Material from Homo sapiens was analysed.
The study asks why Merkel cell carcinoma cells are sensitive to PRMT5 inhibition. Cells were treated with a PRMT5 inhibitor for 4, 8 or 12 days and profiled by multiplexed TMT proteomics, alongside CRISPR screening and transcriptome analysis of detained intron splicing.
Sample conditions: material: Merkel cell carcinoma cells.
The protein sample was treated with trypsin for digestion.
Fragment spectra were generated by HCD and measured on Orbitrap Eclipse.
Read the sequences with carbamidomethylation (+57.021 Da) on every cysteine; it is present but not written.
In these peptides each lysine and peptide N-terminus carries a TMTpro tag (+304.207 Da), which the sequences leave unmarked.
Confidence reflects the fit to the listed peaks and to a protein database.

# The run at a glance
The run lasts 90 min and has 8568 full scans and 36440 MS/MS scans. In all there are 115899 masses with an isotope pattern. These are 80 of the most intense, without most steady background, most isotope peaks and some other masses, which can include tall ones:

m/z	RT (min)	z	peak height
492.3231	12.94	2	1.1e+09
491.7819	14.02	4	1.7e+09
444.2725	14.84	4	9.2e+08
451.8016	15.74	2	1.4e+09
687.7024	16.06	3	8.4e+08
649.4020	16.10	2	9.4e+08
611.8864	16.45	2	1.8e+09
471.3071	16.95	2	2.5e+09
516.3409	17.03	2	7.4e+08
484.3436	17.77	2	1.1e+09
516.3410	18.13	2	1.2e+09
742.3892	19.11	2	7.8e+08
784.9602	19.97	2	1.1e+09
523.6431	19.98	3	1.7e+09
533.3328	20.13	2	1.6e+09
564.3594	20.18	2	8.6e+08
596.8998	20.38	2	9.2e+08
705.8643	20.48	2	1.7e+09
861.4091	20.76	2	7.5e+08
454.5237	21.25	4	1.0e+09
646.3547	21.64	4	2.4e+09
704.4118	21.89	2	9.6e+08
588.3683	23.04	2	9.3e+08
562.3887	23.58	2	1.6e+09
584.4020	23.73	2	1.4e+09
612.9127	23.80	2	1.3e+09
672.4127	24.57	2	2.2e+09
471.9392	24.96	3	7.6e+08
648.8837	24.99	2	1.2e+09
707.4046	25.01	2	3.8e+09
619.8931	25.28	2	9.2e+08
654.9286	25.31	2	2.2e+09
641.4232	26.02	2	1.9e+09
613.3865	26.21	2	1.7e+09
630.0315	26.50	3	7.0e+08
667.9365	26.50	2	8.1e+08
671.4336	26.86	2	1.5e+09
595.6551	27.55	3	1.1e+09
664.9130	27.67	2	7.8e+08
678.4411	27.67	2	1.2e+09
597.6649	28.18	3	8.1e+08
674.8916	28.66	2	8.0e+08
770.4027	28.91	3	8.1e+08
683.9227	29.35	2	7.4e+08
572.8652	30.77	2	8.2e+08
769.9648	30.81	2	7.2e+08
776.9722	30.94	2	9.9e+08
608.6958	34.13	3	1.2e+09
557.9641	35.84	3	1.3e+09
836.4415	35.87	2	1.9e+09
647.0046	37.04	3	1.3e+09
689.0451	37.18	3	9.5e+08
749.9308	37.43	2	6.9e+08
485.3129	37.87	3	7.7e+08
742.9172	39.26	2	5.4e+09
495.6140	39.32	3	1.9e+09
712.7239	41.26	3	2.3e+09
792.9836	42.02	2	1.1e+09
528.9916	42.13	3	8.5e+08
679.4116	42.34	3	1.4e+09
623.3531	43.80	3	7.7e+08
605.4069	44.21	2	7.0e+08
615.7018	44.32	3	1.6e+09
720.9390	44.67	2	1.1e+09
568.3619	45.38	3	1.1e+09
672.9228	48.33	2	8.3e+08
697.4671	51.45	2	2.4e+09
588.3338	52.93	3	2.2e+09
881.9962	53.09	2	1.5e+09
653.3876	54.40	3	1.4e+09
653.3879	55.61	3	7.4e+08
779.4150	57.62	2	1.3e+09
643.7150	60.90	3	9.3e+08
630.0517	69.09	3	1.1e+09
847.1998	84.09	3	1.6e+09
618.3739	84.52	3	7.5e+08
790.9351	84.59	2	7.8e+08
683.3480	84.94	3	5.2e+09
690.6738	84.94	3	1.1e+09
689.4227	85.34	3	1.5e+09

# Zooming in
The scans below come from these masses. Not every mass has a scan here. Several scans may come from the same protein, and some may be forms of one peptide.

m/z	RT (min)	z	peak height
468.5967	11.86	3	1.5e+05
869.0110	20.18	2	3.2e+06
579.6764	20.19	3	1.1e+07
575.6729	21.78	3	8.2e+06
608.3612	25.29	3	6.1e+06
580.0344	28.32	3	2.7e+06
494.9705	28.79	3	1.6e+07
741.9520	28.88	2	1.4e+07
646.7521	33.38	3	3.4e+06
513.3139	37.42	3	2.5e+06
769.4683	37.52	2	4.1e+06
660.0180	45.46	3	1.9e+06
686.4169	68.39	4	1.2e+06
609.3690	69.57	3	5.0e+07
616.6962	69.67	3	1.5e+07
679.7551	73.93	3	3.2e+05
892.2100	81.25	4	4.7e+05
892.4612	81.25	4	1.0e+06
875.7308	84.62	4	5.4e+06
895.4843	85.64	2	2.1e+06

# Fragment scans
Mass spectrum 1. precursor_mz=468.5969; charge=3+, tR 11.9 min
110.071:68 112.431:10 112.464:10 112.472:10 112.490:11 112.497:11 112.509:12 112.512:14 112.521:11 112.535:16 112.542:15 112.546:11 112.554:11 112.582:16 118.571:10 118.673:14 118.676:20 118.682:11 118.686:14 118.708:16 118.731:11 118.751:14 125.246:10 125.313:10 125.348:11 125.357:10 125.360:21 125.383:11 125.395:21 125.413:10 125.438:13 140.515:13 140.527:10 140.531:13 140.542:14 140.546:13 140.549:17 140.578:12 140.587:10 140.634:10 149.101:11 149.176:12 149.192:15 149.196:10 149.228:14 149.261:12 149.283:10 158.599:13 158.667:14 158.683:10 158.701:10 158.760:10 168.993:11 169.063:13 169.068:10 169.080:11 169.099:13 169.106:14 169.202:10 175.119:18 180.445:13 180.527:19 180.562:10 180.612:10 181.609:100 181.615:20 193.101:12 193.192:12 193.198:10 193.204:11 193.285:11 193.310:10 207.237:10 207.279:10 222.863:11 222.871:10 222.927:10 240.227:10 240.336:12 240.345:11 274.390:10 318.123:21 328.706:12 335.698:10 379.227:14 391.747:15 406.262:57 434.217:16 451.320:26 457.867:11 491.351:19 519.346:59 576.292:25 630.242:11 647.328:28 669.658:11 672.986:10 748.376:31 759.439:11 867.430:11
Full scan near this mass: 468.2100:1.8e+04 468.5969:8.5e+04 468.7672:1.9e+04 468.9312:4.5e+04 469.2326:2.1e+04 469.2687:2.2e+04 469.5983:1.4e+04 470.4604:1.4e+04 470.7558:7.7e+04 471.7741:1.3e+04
Proposed peptide: TIHTAGLACR
P(correct): 99%
Other contenders: none close
Peak annotations: y1 175.119 | y5 576.292 | y6 647.328 | y7 748.376 | b1 406.262 | b2 519.346 | b3^2 328.706 | b4^2 379.227 | y2-NH3 318.123 | y8-H2O 867.430 | y8-H2O^2 434.217 | a2 491.351 | immonium H 110.071

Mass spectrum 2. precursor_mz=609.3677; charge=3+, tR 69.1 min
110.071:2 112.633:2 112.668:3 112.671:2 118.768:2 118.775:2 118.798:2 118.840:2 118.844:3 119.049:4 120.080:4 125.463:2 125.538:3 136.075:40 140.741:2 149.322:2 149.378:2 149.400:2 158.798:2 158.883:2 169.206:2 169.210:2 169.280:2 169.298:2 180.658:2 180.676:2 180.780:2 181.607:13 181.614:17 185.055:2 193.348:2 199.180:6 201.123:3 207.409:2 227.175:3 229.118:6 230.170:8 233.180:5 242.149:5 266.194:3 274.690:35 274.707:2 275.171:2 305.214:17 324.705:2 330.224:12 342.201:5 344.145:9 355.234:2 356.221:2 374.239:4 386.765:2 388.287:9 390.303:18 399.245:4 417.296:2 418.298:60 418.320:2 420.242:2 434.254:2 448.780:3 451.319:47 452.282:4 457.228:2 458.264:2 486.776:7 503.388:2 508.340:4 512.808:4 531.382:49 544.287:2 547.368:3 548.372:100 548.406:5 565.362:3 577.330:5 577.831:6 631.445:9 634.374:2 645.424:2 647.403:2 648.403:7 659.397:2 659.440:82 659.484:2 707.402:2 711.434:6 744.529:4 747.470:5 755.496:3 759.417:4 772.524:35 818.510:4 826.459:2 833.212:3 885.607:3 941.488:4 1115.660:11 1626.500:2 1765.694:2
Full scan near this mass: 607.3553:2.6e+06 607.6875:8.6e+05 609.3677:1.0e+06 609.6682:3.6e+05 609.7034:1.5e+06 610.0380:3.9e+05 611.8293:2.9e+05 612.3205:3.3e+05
Proposed peptide: IIQLLDDYPK
P(correct): 99%
Other contenders: none close
Peak annotations: y1 451.319 | y2 548.372 | y2^2 274.690 | y3 711.434 | y3^2 356.221 | y4 826.459 | y5 941.488 | b1 418.298 | b2 531.382 | b3 659.440 | b4 772.524 | b5 885.607 | b7 1115.660 | b4-NH3 755.496 | a1 390.303 | a2 503.388 | a3 631.445 | a4 744.529 | internal LL-CO 199.180 | internal LD-CO 201.123 | internal LL 227.175 | internal LD 229.118 | internal IQ 242.149 | internal LLD 342.201 | internal LDD 344.145 | internal IQL 355.234 | internal LLDD 457.228 | immonium Y 136.075 | tag ion 305.214

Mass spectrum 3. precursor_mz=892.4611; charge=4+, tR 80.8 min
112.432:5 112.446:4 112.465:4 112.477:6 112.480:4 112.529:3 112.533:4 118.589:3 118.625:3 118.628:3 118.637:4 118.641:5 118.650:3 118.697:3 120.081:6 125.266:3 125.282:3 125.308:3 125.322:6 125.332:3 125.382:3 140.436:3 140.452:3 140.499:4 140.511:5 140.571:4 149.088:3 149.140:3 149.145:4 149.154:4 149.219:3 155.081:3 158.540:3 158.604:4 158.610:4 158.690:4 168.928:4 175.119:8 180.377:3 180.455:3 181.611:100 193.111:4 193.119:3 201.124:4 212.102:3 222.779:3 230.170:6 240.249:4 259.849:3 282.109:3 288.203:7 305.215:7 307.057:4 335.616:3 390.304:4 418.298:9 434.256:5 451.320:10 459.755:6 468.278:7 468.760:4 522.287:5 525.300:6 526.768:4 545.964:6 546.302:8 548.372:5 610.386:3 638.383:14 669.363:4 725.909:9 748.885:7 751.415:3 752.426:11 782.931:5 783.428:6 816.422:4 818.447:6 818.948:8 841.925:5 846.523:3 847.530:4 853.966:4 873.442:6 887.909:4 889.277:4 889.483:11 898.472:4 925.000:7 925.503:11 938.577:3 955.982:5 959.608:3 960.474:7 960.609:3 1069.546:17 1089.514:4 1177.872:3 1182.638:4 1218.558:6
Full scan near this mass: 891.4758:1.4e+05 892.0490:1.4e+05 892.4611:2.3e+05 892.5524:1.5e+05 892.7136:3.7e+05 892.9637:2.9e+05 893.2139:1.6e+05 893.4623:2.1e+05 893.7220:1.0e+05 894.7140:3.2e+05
Proposed peptide: LPPPRPEDMLNAAAALDSALEESGPGSTGELR picked at isotope +1
P(correct): 90%
Other contenders: none close
Peak annotations: y1 175.119 | y2 288.203 | y8 816.422 | y9 873.442 | y10 960.474 | y11 1089.514 | y12 1218.558 | b1 418.298 | b9^2 669.363 | b10^2 725.909 | b11^2 782.931 | b12^2 818.447 | b13^2 853.966 | b14^2 889.483 | b15^2 925.000 | a1 390.304 | tag ion 305.215 | b11^2 13C 783.428 | b12^2 13C 818.948 | b15^2 13C 925.503

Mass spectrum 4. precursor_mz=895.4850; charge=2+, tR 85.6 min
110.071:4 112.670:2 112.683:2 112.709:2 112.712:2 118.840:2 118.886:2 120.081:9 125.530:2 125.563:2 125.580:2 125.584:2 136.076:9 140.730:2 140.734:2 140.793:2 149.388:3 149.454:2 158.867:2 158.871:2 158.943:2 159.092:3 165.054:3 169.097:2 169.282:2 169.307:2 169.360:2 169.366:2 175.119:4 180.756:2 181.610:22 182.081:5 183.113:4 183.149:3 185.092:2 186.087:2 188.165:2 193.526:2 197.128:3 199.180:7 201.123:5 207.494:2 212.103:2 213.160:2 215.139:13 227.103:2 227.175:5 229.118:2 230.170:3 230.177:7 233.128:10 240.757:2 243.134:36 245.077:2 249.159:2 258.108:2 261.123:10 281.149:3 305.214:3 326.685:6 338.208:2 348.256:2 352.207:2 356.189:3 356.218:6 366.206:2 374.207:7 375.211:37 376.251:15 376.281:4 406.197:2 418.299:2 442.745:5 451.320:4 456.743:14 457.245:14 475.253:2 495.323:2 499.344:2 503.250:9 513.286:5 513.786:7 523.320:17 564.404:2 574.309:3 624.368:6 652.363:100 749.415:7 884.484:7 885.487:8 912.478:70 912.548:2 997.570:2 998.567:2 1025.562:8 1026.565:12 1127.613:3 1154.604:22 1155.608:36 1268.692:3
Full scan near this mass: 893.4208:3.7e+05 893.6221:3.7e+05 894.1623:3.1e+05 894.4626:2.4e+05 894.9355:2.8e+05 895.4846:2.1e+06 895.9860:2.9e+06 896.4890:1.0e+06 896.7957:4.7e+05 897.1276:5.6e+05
Proposed peptide: AFEPYLEILEVY
P(correct): 99%
Other contenders: none close
Peak annotations: y1 182.081 | y2 281.149 | b1 376.251 | b2 523.320 | b3 652.363 | b4 749.415 | b5 912.478 | b6 1025.562 | b7 1154.604 | a1 348.256 | a2 495.323 | a3 624.368 | a5 884.484 | a6 997.570 | internal LEI-H2O 338.208 | internal LEI 356.218 | internal PYL 374.207 | internal YLE 406.197 | internal EPYL 503.250 | immonium F 120.081 | immonium Y 136.076 | tag ion 305.214

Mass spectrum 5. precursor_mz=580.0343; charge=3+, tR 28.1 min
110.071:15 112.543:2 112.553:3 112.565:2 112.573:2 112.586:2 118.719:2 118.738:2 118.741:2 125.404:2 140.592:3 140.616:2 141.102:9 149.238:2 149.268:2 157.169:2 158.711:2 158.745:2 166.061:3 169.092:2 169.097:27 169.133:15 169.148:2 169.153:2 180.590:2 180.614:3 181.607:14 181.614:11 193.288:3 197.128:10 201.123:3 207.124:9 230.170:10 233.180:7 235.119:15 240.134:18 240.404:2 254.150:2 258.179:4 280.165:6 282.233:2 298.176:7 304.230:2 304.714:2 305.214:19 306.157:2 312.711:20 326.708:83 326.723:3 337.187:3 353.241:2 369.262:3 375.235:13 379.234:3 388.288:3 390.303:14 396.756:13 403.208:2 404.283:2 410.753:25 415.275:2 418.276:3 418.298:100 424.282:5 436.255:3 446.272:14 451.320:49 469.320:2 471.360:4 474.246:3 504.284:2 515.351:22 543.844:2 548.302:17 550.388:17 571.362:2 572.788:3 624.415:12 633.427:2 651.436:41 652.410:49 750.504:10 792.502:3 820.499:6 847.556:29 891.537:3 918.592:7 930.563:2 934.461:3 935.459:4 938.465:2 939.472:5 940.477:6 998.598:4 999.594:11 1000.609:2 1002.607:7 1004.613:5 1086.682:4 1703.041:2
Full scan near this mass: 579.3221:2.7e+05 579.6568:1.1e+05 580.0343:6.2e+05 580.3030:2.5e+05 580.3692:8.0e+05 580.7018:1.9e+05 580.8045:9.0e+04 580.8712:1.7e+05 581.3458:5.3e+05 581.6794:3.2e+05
Proposed peptide: LPHPAAPVTVK
P(correct): 99%
Other contenders: none close
Peak annotations: y1 451.320 | y2 550.388 | y3 651.436 | y4 750.504 | y5 847.556 | y5^2 424.282 | y6 918.592 | y8 1086.682 | y8^2 543.844 | b1 418.298 | b2 515.351 | b3 652.410 | b3^2 326.708 | b4^2 375.235 | b5 820.499 | b5^2 410.753 | b6 891.537 | b6^2 446.272 | y3-H2O 633.427 | y5-H2O^2 415.275 | a1 390.303 | a3 624.415 | a5 792.502 | internal PA-CO 141.102 | internal PA 169.097 | internal PV-CO 169.133 | internal PV 197.128 | internal VT 201.123 | internal PH-CO 207.124 | internal PH 235.119 | internal PAA 240.134 | internal PVT-H2O 280.165 | internal PVT 298.176 | internal HPA 306.157 | internal PAAP 337.187 | internal PHPA 403.208 | internal PAAPV 436.255 | internal PHPAA 474.246 | immonium H 110.071 | tag ion 305.214

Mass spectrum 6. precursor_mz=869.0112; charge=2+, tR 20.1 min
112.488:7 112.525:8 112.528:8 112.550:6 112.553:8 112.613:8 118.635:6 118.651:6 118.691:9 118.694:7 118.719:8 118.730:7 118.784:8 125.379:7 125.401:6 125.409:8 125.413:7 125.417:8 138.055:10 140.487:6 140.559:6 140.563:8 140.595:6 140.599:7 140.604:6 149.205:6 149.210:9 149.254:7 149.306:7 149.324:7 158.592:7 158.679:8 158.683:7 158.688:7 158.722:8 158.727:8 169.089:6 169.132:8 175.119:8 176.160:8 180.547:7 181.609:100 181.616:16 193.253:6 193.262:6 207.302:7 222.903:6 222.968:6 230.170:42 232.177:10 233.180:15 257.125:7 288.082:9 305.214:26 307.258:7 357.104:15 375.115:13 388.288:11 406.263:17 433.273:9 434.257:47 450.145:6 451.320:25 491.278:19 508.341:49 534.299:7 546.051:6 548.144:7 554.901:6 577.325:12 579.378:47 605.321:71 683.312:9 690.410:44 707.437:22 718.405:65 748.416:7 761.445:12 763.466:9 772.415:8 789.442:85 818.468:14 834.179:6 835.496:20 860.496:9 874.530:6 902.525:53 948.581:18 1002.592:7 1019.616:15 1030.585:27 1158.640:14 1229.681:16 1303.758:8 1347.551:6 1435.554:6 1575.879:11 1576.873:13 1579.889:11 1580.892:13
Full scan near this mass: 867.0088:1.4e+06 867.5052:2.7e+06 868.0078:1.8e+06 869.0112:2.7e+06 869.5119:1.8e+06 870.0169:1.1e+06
Proposed peptide: EGNLAIQQAGK
P(correct): 99%
Other contenders: none close
Peak annotations: y1 451.320 | y2 508.341 | y3 579.378 | y4 707.437 | y5 835.496 | y6 948.581 | y7 1019.616 | y10 1303.758 | b1 434.257 | b2 491.278 | b3 605.321 | b4 718.405 | b5 789.442 | b6 902.525 | b7 1030.585 | b8 1158.640 | b9 1229.681 | y4-NH3 690.410 | y5-NH3 818.468 | y7-NH3 1002.592 | b5-NH3 772.415 | a1 406.263 | a3 577.325 | a5 761.445 | a6 874.530 | p-NH3^2 860.496 | internal QQ 257.125 | tag ion 305.214

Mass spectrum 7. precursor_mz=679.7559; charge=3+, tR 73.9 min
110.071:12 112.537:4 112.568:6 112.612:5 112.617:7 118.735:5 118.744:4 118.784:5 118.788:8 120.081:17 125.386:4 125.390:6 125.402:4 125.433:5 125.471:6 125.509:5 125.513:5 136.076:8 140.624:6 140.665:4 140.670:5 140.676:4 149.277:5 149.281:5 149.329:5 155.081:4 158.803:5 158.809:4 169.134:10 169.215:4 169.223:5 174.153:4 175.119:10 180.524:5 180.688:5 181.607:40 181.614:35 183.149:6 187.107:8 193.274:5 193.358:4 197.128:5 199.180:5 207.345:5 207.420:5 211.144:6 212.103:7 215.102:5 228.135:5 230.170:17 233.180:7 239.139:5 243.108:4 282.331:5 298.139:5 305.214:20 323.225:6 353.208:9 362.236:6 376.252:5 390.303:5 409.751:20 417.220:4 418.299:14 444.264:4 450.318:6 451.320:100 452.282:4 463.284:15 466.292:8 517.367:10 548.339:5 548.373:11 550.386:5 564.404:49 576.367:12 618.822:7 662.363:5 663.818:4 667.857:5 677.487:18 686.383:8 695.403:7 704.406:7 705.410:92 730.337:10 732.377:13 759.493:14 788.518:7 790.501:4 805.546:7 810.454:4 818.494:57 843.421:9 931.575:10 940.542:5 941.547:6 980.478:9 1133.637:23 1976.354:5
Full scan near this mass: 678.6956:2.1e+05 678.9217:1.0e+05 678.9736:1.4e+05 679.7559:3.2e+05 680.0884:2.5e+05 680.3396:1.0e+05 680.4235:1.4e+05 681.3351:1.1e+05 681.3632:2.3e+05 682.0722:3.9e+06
Proposed peptide: GTIEILSDVQLIK
P(correct): 99%
Other contenders: none close
Peak annotations: y1 451.320 | y2 564.404 | y3 677.487 | y4 805.546 | b1 362.236 | b2 463.284 | b3 576.367 | b4 705.410 | b5 818.494 | b6 931.575 | b8 1133.637 | y4-NH3 788.518 | a3 548.373 | a5 790.501 | tag ion 305.214

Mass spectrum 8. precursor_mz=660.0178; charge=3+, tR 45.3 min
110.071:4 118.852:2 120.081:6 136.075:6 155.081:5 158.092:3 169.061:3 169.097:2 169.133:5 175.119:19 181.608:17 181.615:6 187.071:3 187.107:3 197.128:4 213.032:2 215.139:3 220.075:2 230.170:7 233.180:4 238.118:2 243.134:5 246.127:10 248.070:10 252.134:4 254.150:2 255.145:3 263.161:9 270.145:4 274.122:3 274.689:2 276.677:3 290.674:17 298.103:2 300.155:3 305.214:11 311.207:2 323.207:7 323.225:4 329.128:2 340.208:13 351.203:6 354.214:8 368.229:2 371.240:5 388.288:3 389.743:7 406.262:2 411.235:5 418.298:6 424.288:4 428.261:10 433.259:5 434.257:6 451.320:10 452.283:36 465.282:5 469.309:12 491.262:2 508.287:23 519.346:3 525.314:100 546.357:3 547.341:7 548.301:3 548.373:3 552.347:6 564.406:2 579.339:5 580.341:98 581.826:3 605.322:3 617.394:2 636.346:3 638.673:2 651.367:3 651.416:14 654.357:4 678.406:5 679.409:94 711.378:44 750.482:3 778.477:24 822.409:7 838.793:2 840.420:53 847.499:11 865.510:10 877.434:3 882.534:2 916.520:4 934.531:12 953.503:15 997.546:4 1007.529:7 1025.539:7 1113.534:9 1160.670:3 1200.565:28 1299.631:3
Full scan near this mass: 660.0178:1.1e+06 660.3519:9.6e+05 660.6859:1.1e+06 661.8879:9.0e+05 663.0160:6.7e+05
Proposed peptide: FQVVSCIEGEPGPVR
P(correct): 99%
Other contenders: none close
Peak annotations: y1 175.119 | y3 371.240 | y4 428.261 | y5 525.314 | y5^2 263.161 | y6 654.357 | y7 711.378 | y8 840.420 | y9 953.503 | y10 1113.534 | y11 1200.565 | y12 1299.631 | b1 452.283 | b2 580.341 | b3 679.409 | b4 778.477 | b5 865.510 | b6 1025.539 | y1-NH3 158.092 | y3-NH3 354.214 | y4-NH3 411.235 | y5-NH3 508.287 | y6-H2O 636.346 | y8-H2O 822.409 | b5-H2O 847.499 | b6-H2O 1007.529 | a1 424.288 | a2 552.347 | a3 651.416 | a4 750.482 | a6 997.546 | internal PG 155.081 | internal EG-H2O 169.061 | internal VS-H2O 169.097 | internal PV-CO 169.133 | internal EG 187.071 | internal VS 187.107 | internal PV 197.128 | internal IE-CO 215.139 | internal SC-CO 220.075 | internal IE 243.134 | internal CI-CO 246.127 | internal SC 248.070 | internal PGP 252.134 | internal GPV 254.150 | internal CI 274.122 | internal IEG 300.155 | internal PGPV 351.203 | immonium F 120.081 | tag ion 305.214

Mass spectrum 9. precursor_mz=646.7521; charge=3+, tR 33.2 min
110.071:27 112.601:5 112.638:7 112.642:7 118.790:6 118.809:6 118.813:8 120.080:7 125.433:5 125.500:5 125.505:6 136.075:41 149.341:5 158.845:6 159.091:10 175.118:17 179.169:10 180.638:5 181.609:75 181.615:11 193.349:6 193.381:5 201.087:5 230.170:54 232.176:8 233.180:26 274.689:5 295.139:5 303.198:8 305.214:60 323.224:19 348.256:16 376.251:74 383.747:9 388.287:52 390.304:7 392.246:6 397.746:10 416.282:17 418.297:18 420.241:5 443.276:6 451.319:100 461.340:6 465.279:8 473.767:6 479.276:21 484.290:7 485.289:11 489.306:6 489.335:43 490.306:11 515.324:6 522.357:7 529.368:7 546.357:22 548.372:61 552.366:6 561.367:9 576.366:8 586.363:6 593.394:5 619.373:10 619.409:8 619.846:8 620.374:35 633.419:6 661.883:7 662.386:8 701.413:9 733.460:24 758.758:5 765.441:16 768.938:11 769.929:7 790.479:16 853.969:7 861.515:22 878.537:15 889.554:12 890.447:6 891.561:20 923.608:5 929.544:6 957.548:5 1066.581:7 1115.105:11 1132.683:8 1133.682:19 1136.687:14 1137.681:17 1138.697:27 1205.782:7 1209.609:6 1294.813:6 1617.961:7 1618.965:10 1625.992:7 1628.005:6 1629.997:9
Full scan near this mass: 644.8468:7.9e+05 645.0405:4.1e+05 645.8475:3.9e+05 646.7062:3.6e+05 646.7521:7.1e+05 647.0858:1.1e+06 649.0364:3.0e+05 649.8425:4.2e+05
Proposed peptide: AIMLGAKPPK
P(correct): 99%
Other contenders: none close
Peak annotations: y1 451.319 | y2 548.372 | y2^2 274.689 | y6 1205.782 | b1 376.251 | b2 489.335 | b3 620.374 | b4 733.460 | b5 790.479 | b6 861.515 | a1 348.256 | a2 461.340 | internal GAK 561.367 | tag ion 305.214

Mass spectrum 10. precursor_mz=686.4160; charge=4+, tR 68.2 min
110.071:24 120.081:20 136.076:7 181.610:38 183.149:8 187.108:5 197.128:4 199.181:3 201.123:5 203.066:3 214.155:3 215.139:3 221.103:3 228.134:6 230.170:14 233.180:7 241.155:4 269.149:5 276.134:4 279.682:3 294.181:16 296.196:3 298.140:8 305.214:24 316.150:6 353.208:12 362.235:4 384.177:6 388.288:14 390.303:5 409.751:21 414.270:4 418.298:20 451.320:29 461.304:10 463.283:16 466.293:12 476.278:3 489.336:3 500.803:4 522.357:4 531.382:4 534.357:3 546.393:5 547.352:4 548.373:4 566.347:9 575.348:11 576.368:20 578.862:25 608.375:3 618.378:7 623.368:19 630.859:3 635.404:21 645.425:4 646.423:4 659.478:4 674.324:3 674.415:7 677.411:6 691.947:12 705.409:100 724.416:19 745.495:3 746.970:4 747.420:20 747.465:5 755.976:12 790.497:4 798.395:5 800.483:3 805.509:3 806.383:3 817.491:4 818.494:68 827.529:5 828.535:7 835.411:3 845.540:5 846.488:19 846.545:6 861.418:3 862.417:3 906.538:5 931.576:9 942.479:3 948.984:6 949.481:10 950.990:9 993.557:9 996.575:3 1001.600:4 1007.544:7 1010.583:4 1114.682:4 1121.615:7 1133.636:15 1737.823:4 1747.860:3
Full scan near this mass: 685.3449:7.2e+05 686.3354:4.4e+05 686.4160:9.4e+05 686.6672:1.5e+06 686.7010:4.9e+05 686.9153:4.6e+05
Relative to scan 7, this peptide measures about 705.39 Da heavier. Shared peaks include scan 7's b1, b2, b3, b4, b5, b6, b8 and y1.
Proposed peptide: GTIEILSDVQLIKTGDK
P(correct): 99%
Other contenders: none close
Peak annotations: y1 451.320 | y2 566.347 | y3 623.368 | y4 724.416 | y5^2 578.862 | y6^2 635.404 | y7^2 691.947 | y8^2 755.976 | y9^2 805.509 | y11^2 906.538 | b1 362.235 | b2 463.283 | b3 576.368 | b4 705.409 | b5 818.494 | b6 931.576 | b8 1133.636 | y8-H2O^2 746.970 | y8-NH3^2 747.465 | b5-H2O 800.483 | b13-NH3^2 1001.600 | a3 548.373 | a4 677.411 | a5 790.497 | internal TI-H2O 197.128 | internal LS 201.123 | internal SD 203.066 | internal TI 215.139 | internal VQ 228.134 | internal LSD-H2O 298.140 | internal LSD 316.150 | internal KT 534.357 | internal IK 546.393 | internal LIK 659.478 | tag ion 305.214

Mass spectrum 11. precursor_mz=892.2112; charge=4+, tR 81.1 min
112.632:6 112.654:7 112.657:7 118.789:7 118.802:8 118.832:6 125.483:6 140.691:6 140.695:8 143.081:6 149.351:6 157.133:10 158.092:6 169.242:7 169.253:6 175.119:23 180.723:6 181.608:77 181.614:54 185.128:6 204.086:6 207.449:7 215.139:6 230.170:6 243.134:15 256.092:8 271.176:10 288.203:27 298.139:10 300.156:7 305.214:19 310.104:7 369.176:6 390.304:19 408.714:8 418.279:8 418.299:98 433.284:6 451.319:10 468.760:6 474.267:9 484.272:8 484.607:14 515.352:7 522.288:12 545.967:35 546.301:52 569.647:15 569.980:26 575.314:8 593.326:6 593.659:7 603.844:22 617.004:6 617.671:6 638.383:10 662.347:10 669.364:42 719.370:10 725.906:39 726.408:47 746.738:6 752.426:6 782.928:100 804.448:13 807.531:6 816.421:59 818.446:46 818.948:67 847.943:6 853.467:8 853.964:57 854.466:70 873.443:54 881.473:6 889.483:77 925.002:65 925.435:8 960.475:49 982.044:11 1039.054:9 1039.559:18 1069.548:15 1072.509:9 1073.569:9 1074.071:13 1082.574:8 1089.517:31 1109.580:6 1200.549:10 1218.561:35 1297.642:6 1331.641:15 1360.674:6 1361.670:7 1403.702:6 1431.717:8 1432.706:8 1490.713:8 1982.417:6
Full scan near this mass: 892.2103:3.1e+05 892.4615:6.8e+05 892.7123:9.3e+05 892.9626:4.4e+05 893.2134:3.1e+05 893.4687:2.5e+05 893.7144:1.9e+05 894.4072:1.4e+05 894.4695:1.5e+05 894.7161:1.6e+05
Proposed peptide: LPPPRPEDMLNAAAALDSALEESGPGSTGELR
P(correct): 99%
Other contenders: none close
Peak annotations: y1 175.119 | y2 288.203 | y4 474.267 | y5 575.314 | y6 662.347 | y7 719.370 | y8 816.421 | y8^2 408.714 | y9 873.443 | y10 960.475 | y11 1089.517 | y12 1218.561 | y13 1331.641 | b1 418.299 | b2 515.352 | b5^2 433.284 | b8^2 603.844 | b9^2 669.364 | b10^2 725.906 | b11^2 782.928 | b12^2 818.446 | b13^2 853.964 | b14^2 889.483 | b15^2 925.002 | b17^2 1039.054 | b18^2 1082.574 | y1-NH3 158.092 | y2-NH3 271.176 | y12-H2O 1200.549 | b18-H2O^2 1073.569 | b19-NH3^2 1109.580 | a1 390.304 | internal AA 143.081 | internal AL-CO 157.133 | internal AL 185.128 | internal LE-CO 215.139 | internal LE 243.134 | internal ALD 300.156 | tag ion 305.214 | b10^2 13C 726.408 | b12^2 13C 818.948 | b13^2 13C 854.466 | b17^2 13C 1039.559 | b18-H2O^2 13C 1074.071

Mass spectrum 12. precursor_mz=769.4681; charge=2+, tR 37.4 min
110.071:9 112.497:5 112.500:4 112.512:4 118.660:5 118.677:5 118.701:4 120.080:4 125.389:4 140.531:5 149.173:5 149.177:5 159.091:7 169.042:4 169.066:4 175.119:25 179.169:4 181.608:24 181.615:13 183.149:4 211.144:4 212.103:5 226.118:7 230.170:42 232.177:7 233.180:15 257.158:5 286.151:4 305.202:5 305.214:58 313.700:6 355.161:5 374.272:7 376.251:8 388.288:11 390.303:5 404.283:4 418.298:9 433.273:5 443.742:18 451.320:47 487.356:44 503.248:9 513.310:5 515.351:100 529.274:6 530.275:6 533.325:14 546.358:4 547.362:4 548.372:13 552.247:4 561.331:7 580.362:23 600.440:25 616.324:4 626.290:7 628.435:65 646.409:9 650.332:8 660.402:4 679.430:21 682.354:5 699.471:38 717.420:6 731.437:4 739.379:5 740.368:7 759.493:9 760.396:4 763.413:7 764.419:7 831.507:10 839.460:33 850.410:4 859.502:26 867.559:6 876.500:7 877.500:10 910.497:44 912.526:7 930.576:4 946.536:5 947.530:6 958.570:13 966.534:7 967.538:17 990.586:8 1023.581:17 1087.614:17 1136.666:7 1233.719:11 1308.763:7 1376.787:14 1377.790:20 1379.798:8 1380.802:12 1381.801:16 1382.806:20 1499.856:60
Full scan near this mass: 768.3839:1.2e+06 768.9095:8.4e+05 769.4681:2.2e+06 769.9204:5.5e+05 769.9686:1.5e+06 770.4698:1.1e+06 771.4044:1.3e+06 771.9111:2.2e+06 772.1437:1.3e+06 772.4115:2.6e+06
Proposed peptide: PLIACVEK
P(correct): 99%
Other contenders: none close
Peak annotations: y1 451.320 | y2 580.362 | y3 679.430 | y4 839.460 | y5 910.497 | y6 1023.581 | y7 1136.666 | b2 515.351 | b3 628.435 | b4 699.471 | b5 859.502 | b6 958.570 | b7 1087.614 | a1 374.272 | a2 487.356 | a3 600.440 | a5 831.507 | a6 930.576 | tag ion 305.214

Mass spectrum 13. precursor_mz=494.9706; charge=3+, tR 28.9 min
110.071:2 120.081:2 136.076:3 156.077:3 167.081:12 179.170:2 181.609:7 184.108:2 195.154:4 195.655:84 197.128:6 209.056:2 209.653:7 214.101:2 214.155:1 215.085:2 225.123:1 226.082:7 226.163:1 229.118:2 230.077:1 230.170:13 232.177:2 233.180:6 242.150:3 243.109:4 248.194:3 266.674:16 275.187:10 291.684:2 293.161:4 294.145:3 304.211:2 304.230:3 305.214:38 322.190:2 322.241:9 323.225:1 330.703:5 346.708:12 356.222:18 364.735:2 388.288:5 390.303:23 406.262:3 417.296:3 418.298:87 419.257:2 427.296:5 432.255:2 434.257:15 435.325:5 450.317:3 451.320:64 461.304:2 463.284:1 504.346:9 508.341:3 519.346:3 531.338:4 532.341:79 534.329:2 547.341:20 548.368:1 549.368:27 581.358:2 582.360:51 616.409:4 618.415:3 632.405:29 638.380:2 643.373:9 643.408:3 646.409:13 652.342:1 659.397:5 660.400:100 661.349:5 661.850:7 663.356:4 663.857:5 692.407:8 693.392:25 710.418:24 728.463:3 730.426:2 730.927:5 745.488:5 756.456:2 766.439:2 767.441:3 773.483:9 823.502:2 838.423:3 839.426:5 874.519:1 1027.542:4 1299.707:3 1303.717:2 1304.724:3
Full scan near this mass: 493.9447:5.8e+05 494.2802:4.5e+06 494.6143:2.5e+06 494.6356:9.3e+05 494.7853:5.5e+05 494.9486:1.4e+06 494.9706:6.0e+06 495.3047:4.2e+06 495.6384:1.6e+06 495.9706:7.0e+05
Proposed peptide: INQIQMK
P(correct): 99%
Other contenders: none close
Peak annotations: y1 451.320 | y1^2 226.163 | y2 582.360 | y2^2 291.684 | y3 710.418 | y4 823.502 | b1 418.298 | b2 532.341 | b3 660.400 | b4 773.483 | y3-H2O 692.407 | y3-NH3 693.392 | b3-NH3 643.373 | b4-NH3 756.456 | a1 390.303 | a2 504.346 | a3 632.405 | a4 745.488 | internal QI-CO 214.155 | internal QI 242.150 | internal NQ 243.109 | tag ion 305.214

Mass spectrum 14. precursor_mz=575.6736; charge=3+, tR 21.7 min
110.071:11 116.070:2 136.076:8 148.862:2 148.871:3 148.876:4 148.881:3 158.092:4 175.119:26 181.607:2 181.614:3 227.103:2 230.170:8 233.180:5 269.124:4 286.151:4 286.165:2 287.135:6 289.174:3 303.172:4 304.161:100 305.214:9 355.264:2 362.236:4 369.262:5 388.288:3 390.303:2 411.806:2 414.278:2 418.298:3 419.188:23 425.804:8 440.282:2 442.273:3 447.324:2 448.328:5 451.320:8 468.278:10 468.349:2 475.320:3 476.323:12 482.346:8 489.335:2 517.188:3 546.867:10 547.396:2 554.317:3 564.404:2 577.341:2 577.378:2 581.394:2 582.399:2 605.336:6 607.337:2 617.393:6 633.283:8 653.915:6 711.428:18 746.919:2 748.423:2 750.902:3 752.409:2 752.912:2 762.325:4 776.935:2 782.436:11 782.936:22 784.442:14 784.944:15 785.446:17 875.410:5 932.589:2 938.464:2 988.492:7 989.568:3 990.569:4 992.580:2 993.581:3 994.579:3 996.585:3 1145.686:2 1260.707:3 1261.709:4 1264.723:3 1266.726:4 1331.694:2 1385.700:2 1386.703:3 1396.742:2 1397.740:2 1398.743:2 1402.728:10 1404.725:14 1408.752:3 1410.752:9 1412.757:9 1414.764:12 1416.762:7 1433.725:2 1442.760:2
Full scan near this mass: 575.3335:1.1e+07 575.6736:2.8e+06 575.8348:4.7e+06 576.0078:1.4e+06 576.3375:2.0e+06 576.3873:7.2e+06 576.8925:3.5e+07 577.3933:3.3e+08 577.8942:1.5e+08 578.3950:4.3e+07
Proposed peptide: KLIEVDDER
P(correct): 99%
Other contenders: none close
Peak annotations: y1 175.119 | y2 304.161 | y3 419.188 | y5 633.283 | y6 762.325 | y7 875.410 | y8 988.492 | b1^2 369.262 | b2^2 425.804 | b3^2 482.346 | b4^2 546.867 | b6^2 653.915 | b7^2 711.428 | y1-NH3 158.092 | y2-H2O 286.151 | y2-NH3 287.135 | y4-NH3 517.188 | tag ion 305.214

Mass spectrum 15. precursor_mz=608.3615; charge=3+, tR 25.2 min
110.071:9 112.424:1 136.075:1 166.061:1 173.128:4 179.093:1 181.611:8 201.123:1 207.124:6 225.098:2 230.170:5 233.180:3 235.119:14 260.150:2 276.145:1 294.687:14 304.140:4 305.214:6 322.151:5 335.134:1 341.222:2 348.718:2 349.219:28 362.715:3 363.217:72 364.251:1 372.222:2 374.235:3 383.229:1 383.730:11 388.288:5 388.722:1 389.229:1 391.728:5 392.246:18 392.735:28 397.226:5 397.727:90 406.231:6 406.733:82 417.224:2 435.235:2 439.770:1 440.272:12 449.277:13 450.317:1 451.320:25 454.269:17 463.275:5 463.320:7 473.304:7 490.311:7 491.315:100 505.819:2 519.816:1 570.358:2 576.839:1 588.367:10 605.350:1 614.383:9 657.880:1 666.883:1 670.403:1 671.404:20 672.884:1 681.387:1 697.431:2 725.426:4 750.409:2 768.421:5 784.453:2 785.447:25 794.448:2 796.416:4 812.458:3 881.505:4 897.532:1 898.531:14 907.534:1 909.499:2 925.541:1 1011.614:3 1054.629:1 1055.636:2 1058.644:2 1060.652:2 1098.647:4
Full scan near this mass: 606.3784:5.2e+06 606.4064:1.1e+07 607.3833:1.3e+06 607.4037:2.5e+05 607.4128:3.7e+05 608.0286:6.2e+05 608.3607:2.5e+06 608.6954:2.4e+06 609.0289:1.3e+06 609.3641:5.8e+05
Proposed peptide: SVPHSIINGYK
P(correct): 99%
Other contenders: none close
Peak annotations: y1 451.320 | y2 614.383 | y3 671.404 | y4 785.447 | y5 898.531 | y6 1011.614 | y7 1098.647 | y9^2 666.883 | b1 392.246 | b2 491.315 | b3 588.367 | b4 725.426 | b4^2 363.217 | b5 812.458 | b5^2 406.733 | b6 925.541 | b6^2 463.275 | b7^2 519.816 | b8^2 576.839 | b9^2 605.350 | y4-NH3 768.421 | y5-NH3 881.505 | y9-H2O^2 657.880 | b2-H2O 473.304 | b3-H2O 570.358 | b5-H2O 794.448 | b5-H2O^2 397.727 | b6-H2O 907.534 | b6-H2O^2 454.269 | a1 364.251 | a2 463.320 | a4 697.431 | internal SI-CO 173.128 | internal SI 201.123 | internal PH-CO 207.124 | internal HS 225.098 | internal PH 235.119 | internal PHS-H2O 304.140 | internal PHS 322.151 | internal NGY 335.134 | internal PHSI 435.235 | immonium H 110.071 | immonium Y 136.075 | tag ion 305.214

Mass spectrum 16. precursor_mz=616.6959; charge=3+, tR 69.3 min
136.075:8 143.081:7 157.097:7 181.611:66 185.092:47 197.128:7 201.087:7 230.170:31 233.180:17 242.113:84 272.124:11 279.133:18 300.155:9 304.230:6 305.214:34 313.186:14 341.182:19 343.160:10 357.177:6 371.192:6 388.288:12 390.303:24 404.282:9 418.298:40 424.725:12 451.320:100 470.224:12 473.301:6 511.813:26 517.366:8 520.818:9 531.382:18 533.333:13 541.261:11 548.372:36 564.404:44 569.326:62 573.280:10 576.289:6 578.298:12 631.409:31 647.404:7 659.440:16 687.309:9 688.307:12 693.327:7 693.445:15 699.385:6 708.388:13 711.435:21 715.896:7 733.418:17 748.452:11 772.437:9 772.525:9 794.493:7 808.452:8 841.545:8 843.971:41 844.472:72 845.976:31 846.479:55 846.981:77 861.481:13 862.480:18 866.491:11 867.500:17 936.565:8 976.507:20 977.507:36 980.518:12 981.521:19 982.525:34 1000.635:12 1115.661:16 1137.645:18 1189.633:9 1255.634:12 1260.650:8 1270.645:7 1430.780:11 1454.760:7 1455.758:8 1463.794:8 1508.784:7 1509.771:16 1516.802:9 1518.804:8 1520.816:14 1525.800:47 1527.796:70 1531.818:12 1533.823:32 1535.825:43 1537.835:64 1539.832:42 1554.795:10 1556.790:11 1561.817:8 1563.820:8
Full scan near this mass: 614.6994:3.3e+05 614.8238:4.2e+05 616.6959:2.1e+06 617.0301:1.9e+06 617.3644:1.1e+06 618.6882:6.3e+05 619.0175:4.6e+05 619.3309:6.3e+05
Proposed peptide: no reliable match

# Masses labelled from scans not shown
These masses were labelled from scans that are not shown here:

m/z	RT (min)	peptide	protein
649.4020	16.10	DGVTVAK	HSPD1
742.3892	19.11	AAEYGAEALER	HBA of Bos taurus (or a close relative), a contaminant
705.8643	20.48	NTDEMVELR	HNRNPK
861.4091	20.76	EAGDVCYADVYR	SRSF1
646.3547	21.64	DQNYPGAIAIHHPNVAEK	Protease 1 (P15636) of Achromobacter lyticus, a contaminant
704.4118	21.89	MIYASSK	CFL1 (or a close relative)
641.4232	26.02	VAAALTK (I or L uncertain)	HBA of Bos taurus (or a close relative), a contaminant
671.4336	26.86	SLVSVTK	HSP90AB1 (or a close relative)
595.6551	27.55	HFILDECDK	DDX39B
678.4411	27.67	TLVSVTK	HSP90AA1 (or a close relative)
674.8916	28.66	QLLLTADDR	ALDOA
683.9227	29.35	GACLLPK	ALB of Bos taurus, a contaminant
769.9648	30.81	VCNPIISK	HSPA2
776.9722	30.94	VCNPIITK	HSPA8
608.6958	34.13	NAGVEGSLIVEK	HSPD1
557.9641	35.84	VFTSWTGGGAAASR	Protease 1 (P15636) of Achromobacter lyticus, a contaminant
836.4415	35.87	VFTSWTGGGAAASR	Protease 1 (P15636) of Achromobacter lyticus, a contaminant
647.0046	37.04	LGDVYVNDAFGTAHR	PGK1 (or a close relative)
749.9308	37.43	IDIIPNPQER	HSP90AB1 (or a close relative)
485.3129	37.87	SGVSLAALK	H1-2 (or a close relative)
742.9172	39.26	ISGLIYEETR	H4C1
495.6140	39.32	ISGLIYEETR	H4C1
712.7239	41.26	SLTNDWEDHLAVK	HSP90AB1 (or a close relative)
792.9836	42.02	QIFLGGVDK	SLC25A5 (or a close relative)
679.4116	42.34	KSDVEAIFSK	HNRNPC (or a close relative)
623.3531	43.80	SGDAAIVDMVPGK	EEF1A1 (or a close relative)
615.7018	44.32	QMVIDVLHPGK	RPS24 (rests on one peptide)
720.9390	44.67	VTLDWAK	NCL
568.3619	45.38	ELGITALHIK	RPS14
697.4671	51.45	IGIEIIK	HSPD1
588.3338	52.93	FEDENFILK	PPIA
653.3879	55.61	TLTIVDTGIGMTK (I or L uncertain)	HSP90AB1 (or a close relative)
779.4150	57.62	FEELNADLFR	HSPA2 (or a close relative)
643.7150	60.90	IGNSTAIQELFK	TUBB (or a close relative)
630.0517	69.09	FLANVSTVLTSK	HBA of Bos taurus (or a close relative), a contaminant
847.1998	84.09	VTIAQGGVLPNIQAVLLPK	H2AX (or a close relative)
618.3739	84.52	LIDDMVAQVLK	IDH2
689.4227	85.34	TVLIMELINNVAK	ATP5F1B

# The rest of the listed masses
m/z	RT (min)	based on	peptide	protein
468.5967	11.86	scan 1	TIHTAGLACR	PAN3
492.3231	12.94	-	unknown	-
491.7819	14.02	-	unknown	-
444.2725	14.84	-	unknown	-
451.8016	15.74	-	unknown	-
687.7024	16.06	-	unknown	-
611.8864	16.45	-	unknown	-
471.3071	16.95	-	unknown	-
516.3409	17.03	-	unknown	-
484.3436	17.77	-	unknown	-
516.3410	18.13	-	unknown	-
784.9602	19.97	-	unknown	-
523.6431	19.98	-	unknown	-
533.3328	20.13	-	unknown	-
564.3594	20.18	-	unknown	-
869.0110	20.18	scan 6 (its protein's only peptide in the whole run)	EGNLAIQQAGK	PCOLCE2 (rests on one peptide)
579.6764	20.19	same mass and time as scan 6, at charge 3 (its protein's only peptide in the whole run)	EGNLAIQQAGK	PCOLCE2 (rests on one peptide)
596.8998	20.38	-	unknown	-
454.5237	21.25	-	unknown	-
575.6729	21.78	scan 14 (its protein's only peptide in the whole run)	KLIEVDDER	RPS6 (rests on one peptide)
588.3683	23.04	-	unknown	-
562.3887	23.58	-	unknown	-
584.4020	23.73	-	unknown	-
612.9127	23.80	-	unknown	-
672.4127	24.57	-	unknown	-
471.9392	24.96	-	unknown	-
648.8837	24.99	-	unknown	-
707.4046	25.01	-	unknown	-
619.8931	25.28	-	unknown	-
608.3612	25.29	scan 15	SVPHSIINGYK	RPLP0P6 (or a close relative)
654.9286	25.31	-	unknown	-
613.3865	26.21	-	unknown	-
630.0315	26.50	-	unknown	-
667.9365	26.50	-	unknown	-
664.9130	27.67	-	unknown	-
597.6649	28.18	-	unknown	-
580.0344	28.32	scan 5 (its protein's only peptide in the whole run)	LPHPAAPVTVK	POLE (rests on one peptide)
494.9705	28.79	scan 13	INQIQMK	CUL4A (or a close relative)
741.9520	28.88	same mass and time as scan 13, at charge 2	INQIQMK	CUL4A (or a close relative)
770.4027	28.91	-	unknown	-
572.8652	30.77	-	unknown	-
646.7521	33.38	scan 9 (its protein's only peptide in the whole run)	AIMLGAKPPK	FSAF1 (rests on one peptide)
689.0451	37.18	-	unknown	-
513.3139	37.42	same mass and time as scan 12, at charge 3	PLIACVEK	CUL4A
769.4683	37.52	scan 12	PLIACVEK	CUL4A
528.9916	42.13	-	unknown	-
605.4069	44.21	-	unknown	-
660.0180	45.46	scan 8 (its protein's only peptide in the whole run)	FQVVSCIEGEPGPVR	KATNB1 (rests on one peptide)
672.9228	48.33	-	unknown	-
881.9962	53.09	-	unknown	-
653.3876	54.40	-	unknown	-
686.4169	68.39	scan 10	GTIEILSDVQLIKTGDK	RPLP0P6 (or a close relative)
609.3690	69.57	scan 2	IIQLLDDYPK	RPLP0P6 (or a close relative)
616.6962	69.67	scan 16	unknown	-
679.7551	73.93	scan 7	GTIEILSDVQLIK	RPLP0P6 (or a close relative)
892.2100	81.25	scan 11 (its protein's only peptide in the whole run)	LPPPRPEDMLNAAAALDSALEESGPGSTGELR	C14orf93 (rests on one peptide)
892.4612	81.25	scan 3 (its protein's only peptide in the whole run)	LPPPRPEDMLNAAAALDSALEESGPGSTGELR picked at isotope +1	C14orf93 (rests on one peptide)
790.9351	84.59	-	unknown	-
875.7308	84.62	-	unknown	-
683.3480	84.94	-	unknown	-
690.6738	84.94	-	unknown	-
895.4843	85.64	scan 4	AFEPYLEILEVY	SGPL1

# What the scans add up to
- Scans 2, 7, 10 and 15: 4 peptides of Putative ribosomal protein uL10-like (RPLP0P6, Q8NHW5). These scans cover residues 17-26, 150-166 and 236-246 of its 317 residues. Each could also come from a close relative.
- Scans 12 and 13: 2 peptides of Cullin-4A (CUL4A, Q13619). These scans cover residues 285-292 and 669-675 of its 759 residues. 1 of the peptides could also come from a close relative.